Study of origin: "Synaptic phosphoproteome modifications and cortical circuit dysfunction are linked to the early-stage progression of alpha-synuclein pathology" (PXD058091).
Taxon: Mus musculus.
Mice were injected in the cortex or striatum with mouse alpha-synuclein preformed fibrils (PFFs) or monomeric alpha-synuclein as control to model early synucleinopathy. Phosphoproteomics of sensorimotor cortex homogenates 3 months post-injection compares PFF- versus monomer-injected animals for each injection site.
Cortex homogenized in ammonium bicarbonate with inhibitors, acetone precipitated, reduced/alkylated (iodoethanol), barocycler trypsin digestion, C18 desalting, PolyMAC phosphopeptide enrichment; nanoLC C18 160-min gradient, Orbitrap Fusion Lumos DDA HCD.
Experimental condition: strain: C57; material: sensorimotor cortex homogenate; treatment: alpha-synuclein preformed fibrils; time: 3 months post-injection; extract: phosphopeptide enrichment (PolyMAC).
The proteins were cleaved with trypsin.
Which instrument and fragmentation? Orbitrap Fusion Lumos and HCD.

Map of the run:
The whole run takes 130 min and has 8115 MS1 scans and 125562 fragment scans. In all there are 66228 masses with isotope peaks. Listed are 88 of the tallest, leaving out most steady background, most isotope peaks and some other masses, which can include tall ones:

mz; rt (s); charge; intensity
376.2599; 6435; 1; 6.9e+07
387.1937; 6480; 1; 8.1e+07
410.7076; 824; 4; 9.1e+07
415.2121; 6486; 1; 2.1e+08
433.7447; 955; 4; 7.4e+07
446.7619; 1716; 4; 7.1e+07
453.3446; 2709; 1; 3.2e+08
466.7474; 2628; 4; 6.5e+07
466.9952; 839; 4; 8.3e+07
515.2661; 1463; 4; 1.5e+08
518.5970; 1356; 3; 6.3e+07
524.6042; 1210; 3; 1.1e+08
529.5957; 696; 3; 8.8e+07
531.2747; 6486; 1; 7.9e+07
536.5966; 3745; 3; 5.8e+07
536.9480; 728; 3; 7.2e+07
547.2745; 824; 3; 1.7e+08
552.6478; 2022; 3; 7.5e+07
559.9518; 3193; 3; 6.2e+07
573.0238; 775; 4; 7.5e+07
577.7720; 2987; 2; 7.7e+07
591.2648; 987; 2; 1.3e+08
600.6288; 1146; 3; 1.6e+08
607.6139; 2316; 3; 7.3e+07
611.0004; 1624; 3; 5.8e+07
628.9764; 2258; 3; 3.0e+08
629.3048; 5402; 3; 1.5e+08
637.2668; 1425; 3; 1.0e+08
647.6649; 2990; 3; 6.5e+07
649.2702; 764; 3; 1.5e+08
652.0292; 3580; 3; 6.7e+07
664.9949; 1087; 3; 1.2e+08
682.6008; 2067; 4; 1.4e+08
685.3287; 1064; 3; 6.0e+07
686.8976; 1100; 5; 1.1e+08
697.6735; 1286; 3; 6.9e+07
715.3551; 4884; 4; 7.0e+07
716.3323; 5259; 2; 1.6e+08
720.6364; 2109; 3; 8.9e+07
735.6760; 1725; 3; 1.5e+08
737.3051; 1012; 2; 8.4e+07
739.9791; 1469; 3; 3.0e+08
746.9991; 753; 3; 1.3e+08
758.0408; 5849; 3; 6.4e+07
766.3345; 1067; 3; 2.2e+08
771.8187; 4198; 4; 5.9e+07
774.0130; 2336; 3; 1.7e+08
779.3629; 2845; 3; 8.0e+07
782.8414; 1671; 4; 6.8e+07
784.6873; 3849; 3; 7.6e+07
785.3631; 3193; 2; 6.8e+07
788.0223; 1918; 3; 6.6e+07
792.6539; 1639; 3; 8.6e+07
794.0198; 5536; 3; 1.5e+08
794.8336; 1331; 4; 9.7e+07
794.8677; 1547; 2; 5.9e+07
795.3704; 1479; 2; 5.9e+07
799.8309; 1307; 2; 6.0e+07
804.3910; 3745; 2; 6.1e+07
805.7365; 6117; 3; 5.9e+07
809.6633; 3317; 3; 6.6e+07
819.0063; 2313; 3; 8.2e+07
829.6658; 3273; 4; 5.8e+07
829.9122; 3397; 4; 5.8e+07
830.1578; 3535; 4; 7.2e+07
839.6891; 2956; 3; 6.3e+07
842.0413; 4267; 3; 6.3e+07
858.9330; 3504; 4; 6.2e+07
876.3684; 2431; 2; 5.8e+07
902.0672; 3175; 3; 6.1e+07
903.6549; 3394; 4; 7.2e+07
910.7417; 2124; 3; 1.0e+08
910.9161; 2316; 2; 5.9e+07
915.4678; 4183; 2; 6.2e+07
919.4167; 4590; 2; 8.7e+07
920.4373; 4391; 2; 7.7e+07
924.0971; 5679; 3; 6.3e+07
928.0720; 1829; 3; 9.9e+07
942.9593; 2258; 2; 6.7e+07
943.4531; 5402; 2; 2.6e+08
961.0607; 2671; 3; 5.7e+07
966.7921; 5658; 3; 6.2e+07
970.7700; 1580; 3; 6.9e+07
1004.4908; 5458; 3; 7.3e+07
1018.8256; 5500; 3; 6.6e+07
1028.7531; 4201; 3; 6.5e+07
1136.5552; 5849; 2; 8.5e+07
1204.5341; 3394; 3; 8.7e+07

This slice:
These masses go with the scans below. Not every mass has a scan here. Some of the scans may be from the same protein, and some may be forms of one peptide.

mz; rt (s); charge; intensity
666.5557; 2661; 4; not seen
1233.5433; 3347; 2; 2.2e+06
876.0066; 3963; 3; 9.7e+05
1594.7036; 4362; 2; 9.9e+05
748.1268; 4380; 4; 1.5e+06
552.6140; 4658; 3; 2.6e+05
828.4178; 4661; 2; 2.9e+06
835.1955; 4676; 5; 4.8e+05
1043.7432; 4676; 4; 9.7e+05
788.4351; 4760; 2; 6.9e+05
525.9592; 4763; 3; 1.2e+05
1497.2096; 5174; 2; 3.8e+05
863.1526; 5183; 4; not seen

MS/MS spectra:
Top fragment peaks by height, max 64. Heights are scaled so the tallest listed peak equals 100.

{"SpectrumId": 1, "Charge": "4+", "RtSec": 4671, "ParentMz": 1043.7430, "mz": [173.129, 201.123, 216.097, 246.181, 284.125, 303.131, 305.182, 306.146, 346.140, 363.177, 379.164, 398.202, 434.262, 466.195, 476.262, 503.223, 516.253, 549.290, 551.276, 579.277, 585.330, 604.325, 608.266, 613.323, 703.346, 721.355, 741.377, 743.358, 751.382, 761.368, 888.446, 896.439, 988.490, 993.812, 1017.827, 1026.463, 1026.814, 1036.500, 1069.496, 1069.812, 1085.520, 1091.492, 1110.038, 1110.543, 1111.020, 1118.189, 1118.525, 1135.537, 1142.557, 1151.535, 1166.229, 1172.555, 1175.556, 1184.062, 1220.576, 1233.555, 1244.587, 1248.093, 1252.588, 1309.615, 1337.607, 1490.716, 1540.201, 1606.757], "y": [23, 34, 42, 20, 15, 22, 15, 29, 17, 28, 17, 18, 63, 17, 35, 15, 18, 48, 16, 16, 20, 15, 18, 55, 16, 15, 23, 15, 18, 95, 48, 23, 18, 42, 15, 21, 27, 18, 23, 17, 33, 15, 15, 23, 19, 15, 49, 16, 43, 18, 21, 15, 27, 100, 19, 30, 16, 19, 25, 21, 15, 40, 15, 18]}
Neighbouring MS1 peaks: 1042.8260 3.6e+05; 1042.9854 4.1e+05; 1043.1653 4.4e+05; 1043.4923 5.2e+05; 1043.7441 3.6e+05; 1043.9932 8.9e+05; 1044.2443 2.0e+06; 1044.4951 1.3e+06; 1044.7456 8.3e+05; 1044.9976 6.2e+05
Candidate: LSSQYAAVFGAPGHALHPGEPALGEVEERC[+57.0215]LS[+79.9663]PDDSTVK [highly likely, 90%]
Peak assignments: 173.129 a2, 201.123 b2, 246.181 y2, 284.125 internal-PGE, 303.131 internal-SSQ, 306.146 internal-YAA, 363.177 internal-APGH, 379.164 internal-SQY, 398.202 b4-H2O, 434.262 y4, 466.195 internal-SSQY, 476.262 internal-PGHAL, 549.290 y5, 579.277 b5, 613.323 internal-PGHALH, 703.346 b7-H2O, 721.355 b7, 743.358 y7-H2O, 761.368 y7, 1026.463 y28 3+, 1091.492 y19 2+, 1118.189 y31 3+, 1118.525 y31 3+ M+1, 1135.537 y21-H3PO4 2+, 1175.556 b12-NH3, 1184.062 y22-H3PO4 2+, 1252.588 y23-H3PO4 2+, 1309.615 b37 3+

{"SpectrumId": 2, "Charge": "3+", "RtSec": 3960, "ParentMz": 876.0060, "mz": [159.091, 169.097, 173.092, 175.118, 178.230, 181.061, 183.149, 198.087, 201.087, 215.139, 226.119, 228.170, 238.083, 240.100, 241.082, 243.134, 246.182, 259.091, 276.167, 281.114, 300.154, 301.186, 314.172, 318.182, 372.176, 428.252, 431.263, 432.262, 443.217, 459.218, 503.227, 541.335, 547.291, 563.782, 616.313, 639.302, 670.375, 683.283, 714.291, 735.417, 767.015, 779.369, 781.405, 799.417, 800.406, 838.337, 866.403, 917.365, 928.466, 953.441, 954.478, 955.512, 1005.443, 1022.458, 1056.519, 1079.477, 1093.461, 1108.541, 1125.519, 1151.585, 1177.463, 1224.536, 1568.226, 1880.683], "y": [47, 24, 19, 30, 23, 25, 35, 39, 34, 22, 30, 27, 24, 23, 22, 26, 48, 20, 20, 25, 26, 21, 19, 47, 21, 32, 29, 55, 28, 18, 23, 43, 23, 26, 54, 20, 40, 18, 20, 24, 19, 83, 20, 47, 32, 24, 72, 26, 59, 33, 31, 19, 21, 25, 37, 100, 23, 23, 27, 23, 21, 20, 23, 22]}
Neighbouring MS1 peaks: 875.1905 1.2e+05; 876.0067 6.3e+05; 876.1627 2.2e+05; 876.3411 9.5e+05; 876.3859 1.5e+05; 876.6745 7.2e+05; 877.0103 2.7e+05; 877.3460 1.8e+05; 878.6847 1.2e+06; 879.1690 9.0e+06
Candidate: KVAELEEEQS[+79.9663]QGS[+79.9663]SSYS[+79.9663]DWVK [highly likely, 90%]
Peak assignments: 159.091 immonium W, 228.170 b2, 246.182 y2, 300.154 internal-VAE, 314.172 internal-AEL, 372.176 internal-ELE, 428.252 b4, 432.262 y3, 443.217 internal-AELE, 541.335 b5, 547.291 y4, 616.313 y5-H3PO4, 670.375 b6, 714.291 y5, 779.369 y6-H3PO4, 781.405 b7-H2O, 799.417 b7, 866.403 y7-H3PO4, 928.466 b8, 953.441 y8-H3PO4, 1056.519 b9, 1177.463 y10-H3PO4

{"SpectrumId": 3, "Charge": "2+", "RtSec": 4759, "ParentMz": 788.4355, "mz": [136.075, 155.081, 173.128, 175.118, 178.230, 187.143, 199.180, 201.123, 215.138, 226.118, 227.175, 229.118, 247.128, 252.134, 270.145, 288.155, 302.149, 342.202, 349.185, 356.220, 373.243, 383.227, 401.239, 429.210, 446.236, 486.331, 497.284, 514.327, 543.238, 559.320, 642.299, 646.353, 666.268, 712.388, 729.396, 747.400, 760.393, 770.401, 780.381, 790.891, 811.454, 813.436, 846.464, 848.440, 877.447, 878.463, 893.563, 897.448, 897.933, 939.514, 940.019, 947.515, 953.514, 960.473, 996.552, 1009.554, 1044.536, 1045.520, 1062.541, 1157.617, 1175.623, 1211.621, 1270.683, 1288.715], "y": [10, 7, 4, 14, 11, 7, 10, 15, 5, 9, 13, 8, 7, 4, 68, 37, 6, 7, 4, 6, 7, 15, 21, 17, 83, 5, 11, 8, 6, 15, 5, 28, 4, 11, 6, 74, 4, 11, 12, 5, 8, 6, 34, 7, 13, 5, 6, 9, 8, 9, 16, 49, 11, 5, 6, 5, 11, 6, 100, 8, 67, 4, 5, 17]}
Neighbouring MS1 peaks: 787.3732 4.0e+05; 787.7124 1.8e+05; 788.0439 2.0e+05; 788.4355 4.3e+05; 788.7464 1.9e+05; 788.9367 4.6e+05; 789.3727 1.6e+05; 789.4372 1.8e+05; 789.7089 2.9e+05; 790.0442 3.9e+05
Candidate: SSLLLDTVTSIPSSR [almost certain, 99%]
Peak assignments: 173.128 internal-SL-CO, 175.118 y1, 199.180 internal-LL-CO, 201.123 internal-SL, 227.175 internal-LL, 229.118 internal-LD, 270.145 b3-H2O, 288.155 b3, 342.202 internal-LLD, 349.185 y3, 373.243 a4, 383.227 b4-H2O, 401.239 b4, 429.210 y4-NH3, 446.236 y4, 486.331 a5, 514.327 b5, 559.320 y5, 646.353 y6, 712.388 b7-H2O, 729.396 y7-H2O, 747.400 y7, 811.454 b8-H2O, 846.464 y8, 947.515 y9, 1044.536 y10-H2O, 1045.520 y10-NH3, 1062.541 y10, 1157.617 y11-H2O, 1175.623 y11, 1288.715 y12

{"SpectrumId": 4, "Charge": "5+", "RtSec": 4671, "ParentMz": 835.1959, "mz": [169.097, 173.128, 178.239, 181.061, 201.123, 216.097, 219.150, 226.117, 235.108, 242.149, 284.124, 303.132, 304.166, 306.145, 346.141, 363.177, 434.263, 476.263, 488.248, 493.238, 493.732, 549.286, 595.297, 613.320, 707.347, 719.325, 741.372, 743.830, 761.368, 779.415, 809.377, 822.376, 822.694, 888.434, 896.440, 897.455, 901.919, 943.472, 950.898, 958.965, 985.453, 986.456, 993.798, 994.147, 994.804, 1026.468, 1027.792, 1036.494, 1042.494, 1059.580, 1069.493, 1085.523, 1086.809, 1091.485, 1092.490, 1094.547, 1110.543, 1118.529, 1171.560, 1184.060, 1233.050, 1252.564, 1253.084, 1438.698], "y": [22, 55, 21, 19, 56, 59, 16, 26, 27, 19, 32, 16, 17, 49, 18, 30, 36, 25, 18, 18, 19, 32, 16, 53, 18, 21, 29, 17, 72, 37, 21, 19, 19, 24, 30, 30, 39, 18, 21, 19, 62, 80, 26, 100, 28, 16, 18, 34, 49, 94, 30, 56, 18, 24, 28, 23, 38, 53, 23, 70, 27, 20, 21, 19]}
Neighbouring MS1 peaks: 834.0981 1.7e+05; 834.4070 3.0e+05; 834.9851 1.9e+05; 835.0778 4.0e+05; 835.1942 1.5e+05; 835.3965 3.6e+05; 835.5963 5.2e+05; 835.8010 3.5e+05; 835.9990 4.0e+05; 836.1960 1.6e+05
Same neutral mass as scan 1, at another charge and at about the same time. The peaks in common include scan 1's b2, y4, y5, y7, y19 2+ and y28 3+.
Candidate: LSSQYAAVFGAPGHALHPGEPALGEVEERC[+57.0215]LS[+79.9663]PDDSTVK [highly likely, 90%]
Peak assignments: 173.128 a2, 201.123 b2, 226.117 internal-GAP, 242.149 internal-AAV, 284.124 internal-PGE, 303.132 internal-SSQ, 304.166 internal-VFG, 306.145 internal-YAA, 363.177 internal-APGH, 434.263 y4, 476.263 internal-PGHAL, 549.286 y5, 613.320 internal-PGHALH, 743.830 y12 2+, 761.368 y7, 822.376 y22 3+, 901.919 y16-H3PO4 2+, 943.472 y9-H3PO4, 950.898 y16 2+, 1026.468 y28 3+, 1042.494 y19-H3PO4 2+, 1091.485 y19 2+, 1184.060 y22-H3PO4 2+, 1233.050 y22 2+

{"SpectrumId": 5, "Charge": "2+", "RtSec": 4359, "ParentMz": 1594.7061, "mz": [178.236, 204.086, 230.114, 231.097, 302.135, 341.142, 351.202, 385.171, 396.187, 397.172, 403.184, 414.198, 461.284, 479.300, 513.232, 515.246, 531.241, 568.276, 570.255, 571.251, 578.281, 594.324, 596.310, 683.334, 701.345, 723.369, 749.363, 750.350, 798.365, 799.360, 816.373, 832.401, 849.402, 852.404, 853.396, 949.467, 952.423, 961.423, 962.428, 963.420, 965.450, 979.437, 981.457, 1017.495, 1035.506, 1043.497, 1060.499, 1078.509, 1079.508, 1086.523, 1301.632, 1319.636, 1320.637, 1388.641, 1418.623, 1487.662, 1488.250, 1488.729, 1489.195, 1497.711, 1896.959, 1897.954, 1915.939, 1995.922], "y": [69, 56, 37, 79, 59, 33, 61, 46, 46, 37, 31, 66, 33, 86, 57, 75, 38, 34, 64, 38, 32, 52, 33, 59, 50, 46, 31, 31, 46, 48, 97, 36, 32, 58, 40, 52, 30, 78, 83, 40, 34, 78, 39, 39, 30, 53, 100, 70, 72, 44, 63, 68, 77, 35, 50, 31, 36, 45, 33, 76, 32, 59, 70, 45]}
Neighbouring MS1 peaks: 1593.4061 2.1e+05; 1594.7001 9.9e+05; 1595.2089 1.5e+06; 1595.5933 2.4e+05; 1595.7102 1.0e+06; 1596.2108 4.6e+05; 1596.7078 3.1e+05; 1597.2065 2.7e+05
Candidate: TEATQGLDYVPSAGTIS[+79.9663]PTS[+79.9663]SLEEDKGFK [less likely, 25%]; else TEATQGLDYVPSAGTIS[+79.9663]PT[+79.9663]SSLEEDKGFK [less likely, 20%]; else TEATQGLDYVPSAGTIS[+79.9663]PTSS[+79.9663]LEEDKGFK [less likely, 15%]; else TEATQGLDYVPS[+79.9663]AGTISPTS[+79.9663]SLEEDKGFK [less likely, 5%]
The peaks do not settle the modification site.
Peak assignments, assuming the first: 230.114 internal-TQ, 231.097 b2, 302.135 b3, 351.202 y3, 385.171 b4-H2O, 403.184 b4, 414.198 internal-QGLD, 461.284 y4-H2O, 479.300 y4, 513.232 b5-H2O, 531.241 b5, 570.255 b6-H2O, 594.324 y5, 683.334 b7-H2O, 701.345 b7, 723.369 y6, 798.365 b8-H2O, 816.373 b8, 852.404 y7, 961.423 b9-H2O, 962.428 b9-H2O M+1, 979.437 b9, 1035.506 y9-NH3, 1060.499 b10-H2O, 1078.509 b10, 1079.508 b10 M+1, 1319.636 y12-H3PO4, 1320.637 y12-H3PO4 M+1

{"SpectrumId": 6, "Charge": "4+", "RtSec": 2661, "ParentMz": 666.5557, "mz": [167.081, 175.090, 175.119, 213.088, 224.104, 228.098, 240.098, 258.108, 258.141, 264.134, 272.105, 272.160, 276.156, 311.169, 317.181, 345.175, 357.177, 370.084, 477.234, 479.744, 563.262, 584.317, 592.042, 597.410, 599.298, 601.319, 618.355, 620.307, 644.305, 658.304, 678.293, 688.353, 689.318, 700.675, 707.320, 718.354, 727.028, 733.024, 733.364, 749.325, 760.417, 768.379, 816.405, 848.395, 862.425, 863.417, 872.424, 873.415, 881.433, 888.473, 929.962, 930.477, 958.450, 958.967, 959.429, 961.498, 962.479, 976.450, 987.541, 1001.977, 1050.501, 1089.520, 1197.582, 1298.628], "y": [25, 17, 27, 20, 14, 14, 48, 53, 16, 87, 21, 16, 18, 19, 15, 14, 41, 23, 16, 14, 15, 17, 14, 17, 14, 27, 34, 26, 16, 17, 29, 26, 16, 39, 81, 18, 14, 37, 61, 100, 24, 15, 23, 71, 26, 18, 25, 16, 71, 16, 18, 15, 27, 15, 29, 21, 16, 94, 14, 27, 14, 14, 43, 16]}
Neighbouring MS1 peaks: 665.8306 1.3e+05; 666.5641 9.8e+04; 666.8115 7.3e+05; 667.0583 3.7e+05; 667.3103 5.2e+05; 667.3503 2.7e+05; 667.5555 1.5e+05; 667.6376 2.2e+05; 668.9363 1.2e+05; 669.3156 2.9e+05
Candidate: MAS[+79.9663]PPPSGPPSAAHTPFHQSPVEEK [almost certain, 99%]
Peak assignments: 175.090 a2, 258.141 y2-H2O, 272.105 b3-H3PO4, 276.156 y2, 370.084 b3, 477.234 y8 2+, 563.262 b6-H3PO4, 599.298 y10 2+, 601.319 y5, 620.307 y17 3+, 688.353 y6, 700.675 y20 3+, 707.320 b8-H3PO4, 718.354 y12 2+, 733.024 y21 3+, 733.364 y21 3+ M+1, 816.405 y7, 872.424 y16-H2O 2+, 881.433 y16 2+, 929.962 y17 2+, 958.450 y18 2+, 1001.977 y19 2+, 1050.501 y20 2+, 1197.582 y10, 1298.628 y11

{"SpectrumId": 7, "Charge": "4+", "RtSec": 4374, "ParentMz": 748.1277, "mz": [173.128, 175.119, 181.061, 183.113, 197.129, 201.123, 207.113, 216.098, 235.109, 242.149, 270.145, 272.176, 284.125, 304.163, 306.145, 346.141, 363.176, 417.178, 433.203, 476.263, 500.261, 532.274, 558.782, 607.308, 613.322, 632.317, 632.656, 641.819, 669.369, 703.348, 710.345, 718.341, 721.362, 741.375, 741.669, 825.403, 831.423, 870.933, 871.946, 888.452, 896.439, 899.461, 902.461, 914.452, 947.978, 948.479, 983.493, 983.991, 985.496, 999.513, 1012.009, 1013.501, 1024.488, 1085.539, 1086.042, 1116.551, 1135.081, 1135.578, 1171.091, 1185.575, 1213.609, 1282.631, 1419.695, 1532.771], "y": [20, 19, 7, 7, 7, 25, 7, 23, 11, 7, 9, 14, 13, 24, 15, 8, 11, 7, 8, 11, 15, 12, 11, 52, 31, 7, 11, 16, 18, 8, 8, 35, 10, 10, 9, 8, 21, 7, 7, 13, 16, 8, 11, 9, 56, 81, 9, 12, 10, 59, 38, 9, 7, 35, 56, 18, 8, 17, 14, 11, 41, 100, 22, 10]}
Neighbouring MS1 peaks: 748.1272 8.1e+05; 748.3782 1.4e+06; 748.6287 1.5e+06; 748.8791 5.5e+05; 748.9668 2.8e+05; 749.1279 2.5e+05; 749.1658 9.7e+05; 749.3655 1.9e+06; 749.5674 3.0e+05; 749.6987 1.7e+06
Relative to scan 1, the neutral mass is about 1182.46 Da lighter. The peaks in common include scan 1's b2 and b7. Shifted by that mass, divided by the ion's charge: scan 1's y19 2+ to 500.261 (y9 2+ here), y28 3+ to 632.317 (y18 3+ here).
Candidate: LSSQYAAVFGAPGHALHPGEPALGEVEER [almost certain, 99%]
Peak assignments: 173.128 a2, 175.119 y1, 183.113 b2-H2O, 201.123 b2, 207.113 internal-YA-CO, 216.098 internal-SQ, 235.109 internal-YA, 242.149 internal-AAV, 270.145 b3-H2O, 284.125 internal-PGE, 304.163 y2, 306.145 internal-YAA, 363.176 internal-APGH, 433.203 y3, 476.263 internal-PGHAL, 500.261 y9 2+, 532.274 y4, 613.322 internal-PGHALH, 632.317 y18 3+, 632.656 y18 3+ M+1, 641.819 y12 2+, 703.348 b7-H2O, 710.345 y13 2+, 718.341 y6, 721.362 b7, 831.423 y7, 870.933 y16 2+, 899.461 y17 2+, 902.461 y8, 947.978 y18 2+, 948.479 y18 2+ M+1, 983.493 y19 2+, 983.991 y19 2+ M+1, 999.513 y9, 1012.009 y20 2+, 1085.539 y21 2+, 1086.042 y21 2+ M+1, 1135.081 y22 2+, 1135.578 y22 2+ M+1, 1185.575 y11, 1282.631 y12, 1419.695 y13, 1532.771 y14

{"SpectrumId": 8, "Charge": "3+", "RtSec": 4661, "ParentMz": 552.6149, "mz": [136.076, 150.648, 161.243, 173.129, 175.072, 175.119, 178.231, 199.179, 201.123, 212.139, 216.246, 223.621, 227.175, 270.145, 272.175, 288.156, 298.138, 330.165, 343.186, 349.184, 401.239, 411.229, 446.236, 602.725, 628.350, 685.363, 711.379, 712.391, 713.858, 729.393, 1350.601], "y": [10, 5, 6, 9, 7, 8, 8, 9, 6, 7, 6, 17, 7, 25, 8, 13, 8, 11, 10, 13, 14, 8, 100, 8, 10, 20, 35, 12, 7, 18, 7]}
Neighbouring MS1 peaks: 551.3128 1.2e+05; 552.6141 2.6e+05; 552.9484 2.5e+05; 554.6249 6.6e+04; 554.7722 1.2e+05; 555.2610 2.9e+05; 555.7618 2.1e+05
Against scan 3, this peptide measures about 79.97 Da heavier. The peaks in common include scan 3's b3, b4, y1, y3 and y4.
Candidate: SSLLLDTVTS[+79.9663]IPSSR [highly likely, 85%]; else SSLLLDTVT[+79.9663]SIPSSR [less likely, 15%]
The peaks do not settle the modification site.
Peak assignments, assuming the first: 173.129 internal-SL-CO, 175.072 b2, 175.119 y1, 199.179 internal-LL-CO, 201.123 internal-SL, 223.621 y4 2+, 227.175 internal-LL, 270.145 b3-H2O, 288.156 b3, 330.165 internal-LDT, 349.184 y3, 401.239 b4, 446.236 y4, 628.350 y6-H3PO4, 712.391 b7-H2O, 729.393 y7-H3PO4

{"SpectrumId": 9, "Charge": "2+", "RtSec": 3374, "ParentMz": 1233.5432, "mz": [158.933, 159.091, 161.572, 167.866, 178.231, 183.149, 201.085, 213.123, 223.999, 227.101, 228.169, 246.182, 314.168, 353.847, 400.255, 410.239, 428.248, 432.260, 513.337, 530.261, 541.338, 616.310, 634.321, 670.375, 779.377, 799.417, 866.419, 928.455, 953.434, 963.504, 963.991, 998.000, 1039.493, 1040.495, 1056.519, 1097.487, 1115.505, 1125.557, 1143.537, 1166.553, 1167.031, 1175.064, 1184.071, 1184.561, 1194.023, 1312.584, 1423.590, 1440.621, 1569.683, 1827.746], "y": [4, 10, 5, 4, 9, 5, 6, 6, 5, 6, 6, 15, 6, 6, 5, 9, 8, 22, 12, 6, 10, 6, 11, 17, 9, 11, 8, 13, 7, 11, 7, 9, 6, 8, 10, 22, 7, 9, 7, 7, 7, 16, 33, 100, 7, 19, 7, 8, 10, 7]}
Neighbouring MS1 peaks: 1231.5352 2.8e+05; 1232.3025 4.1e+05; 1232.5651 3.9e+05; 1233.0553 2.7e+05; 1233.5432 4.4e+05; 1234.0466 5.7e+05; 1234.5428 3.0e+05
Candidate: KVAELEEEQSQGSSS[+79.9663]YSDWVK [less likely, 30%]; else KVAELEEEQSQGSSSYS[+79.9663]DWVK [less likely, 30%]; else KVAELEEEQSQGSS[+79.9663]SYSDWVK [less likely, 25%]; else KVAELEEEQSQGS[+79.9663]SSYSDWVK [less likely, 5%]
The peaks do not settle the modification site.
Peak assignments, assuming the first: 159.091 immonium W, 201.085 internal-AE, 228.169 b2, 246.182 y2, 314.168 internal-AEL, 400.255 a4, 410.239 b4-H2O, 428.248 b4, 432.260 y3, 513.337 a5, 530.261 y4-NH3, 541.338 b5, 616.310 y5-H2O, 634.321 y5, 670.375 b6, 779.377 y6-H2O, 799.417 b7, 866.419 y7-H3PO4, 928.455 b8, 953.434 y8-H3PO4, 1039.493 b9-NH3, 1056.519 b9, 1097.487 y10-H3PO4, 1125.557 b10-H2O, 1143.537 b10, 1184.561 prec-H3PO4 2+, 1312.584 y12-H3PO4, 1440.621 y13-H3PO4, 1569.683 y14-H3PO4, 1827.746 y16-H3PO4

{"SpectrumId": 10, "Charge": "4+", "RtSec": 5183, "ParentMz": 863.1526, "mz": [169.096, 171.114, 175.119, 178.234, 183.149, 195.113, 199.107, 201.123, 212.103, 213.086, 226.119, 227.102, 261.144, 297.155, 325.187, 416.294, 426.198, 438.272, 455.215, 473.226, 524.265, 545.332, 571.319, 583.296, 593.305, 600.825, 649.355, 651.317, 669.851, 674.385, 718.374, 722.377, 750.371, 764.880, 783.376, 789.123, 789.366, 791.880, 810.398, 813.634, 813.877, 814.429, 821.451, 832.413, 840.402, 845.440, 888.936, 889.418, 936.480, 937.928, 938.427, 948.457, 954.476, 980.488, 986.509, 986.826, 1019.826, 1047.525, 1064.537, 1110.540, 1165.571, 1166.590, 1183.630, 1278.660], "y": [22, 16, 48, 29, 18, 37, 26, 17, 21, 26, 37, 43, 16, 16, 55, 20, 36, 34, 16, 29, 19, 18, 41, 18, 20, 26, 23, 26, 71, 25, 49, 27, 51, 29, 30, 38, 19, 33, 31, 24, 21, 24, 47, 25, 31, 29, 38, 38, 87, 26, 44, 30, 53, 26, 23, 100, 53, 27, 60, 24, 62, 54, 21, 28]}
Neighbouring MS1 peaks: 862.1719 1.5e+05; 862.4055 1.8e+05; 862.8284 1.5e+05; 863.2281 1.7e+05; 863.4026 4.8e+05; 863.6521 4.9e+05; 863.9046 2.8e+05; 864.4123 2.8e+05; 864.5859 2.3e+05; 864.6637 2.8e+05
Candidate: GAAPPPAAS[+79.9663]GHRELALSS[+79.9663]PEDLTQDFEELKR [about even, 50%]; else GAAPPPAASGHRELALS[+79.9663]S[+79.9663]PEDLTQDFEELKR [less likely, 20%]; else GAAPPPAAS[+79.9663]GHRELALS[+79.9663]SPEDLTQDFEELKR [less likely, 20%]
The peaks do not settle the modification site.
Peak assignments, assuming the first: 175.119 y1, 297.155 b4, 416.294 y3, 455.215 internal-PEDL, 524.265 y8-NH3 2+, 545.332 y4, 583.296 y9 2+, 674.385 y5, 810.398 y13 2+, 821.451 y6, 832.413 b17 2+, 936.480 y7, 980.488 y17-H3PO4 2+, 1047.525 y8-NH3, 1064.537 y8, 1165.571 y9, 1278.660 y10

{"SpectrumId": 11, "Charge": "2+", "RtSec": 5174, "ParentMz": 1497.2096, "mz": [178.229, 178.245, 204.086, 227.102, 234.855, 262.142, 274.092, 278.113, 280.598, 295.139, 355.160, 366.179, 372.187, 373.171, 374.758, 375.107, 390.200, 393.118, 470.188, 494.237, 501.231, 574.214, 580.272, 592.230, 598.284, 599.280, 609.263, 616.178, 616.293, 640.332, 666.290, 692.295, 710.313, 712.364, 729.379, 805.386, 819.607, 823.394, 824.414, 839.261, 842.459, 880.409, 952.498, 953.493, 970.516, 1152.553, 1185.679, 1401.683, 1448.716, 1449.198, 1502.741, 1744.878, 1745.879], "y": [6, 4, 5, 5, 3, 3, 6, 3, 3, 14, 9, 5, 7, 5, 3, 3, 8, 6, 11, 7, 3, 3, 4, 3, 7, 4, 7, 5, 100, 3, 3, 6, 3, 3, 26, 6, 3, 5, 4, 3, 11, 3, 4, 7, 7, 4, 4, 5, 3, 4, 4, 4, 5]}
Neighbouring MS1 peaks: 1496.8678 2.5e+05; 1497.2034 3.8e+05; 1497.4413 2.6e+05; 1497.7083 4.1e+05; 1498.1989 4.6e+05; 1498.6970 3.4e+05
Candidate: S[+79.9663]PQAQDTLGSLAGGQTGC[+57.0215]TIQLLPEQDK [almost certain, 99%]
Peak assignments: 227.102 internal-PE, 262.142 y2, 295.139 b3-H3PO4, 355.160 internal-PEQ, 366.179 b4-H3PO4, 372.187 y3-H2O, 373.171 y3-NH3, 375.107 b3-H2O, 390.200 y3, 393.118 b3, 470.188 internal-PEQD, 494.237 b5-H3PO4, 501.231 y4-H2O, 598.284 y5-H2O, 609.263 b6-H3PO4, 616.293 y5, 710.313 b7-H3PO4, 712.364 y6-NH3, 729.379 y6, 823.394 b8-H3PO4, 842.459 y7, 880.409 b9-H3PO4, 952.498 y8-H2O, 953.493 y8-NH3, 970.516 y8, 1401.683 y12, 1502.741 y13, 1744.878 y16, 1745.879 y16 M+1

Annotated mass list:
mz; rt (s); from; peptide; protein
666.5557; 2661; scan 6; MAS[+79.9663]PPPSGPPSAAHTPFHQSPVEEK; Map1a
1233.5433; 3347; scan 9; KVAELEEEQSQGSSS[+79.9663]YSDWVK (site uncertain); Map1a
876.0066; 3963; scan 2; KVAELEEEQS[+79.9663]QGS[+79.9663]SSYS[+79.9663]DWVK; Map1a
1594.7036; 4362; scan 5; TEATQGLDYVPSAGTIS[+79.9663]PTS[+79.9663]SLEEDKGFK (only a guess); Map1a, if the peptide is right
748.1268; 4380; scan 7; LSSQYAAVFGAPGHALHPGEPALGEVEER; Map1a
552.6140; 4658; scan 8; SSLLLDTVTS[+79.9663]IPSSR (site uncertain); Map1a
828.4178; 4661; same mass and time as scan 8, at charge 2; SSLLLDTVTS[+79.9663]IPSSR (site uncertain); Map1a
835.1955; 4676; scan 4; LSSQYAAVFGAPGHALHPGEPALGEVEERC[+57.0215]LS[+79.9663]PDDSTVK; Map1a
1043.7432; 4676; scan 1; LSSQYAAVFGAPGHALHPGEPALGEVEERC[+57.0215]LS[+79.9663]PDDSTVK; Map1a
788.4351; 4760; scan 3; SSLLLDTVTSIPSSR; Map1a
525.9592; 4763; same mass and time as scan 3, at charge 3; SSLLLDTVTSIPSSR; Map1a
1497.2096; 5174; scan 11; S[+79.9663]PQAQDTLGSLAGGQTGC[+57.0215]TIQLLPEQDK; Map1a
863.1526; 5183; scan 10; GAAPPPAAS[+79.9663]GHRELALSS[+79.9663]PEDLTQDFEELKR (site uncertain); Map1a

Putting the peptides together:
- Scans 1, 2, 3, 4, 6, 7, 8, 9, 10 and 11: 7 peptides of Microtubule-associated protein 1A (Map1a, Q9QYR6). These scans cover residues 105-125, 510-540, 864-878, 950-1013 and 1062-1089 of its 2776 residues. Scan 5 may belong here too.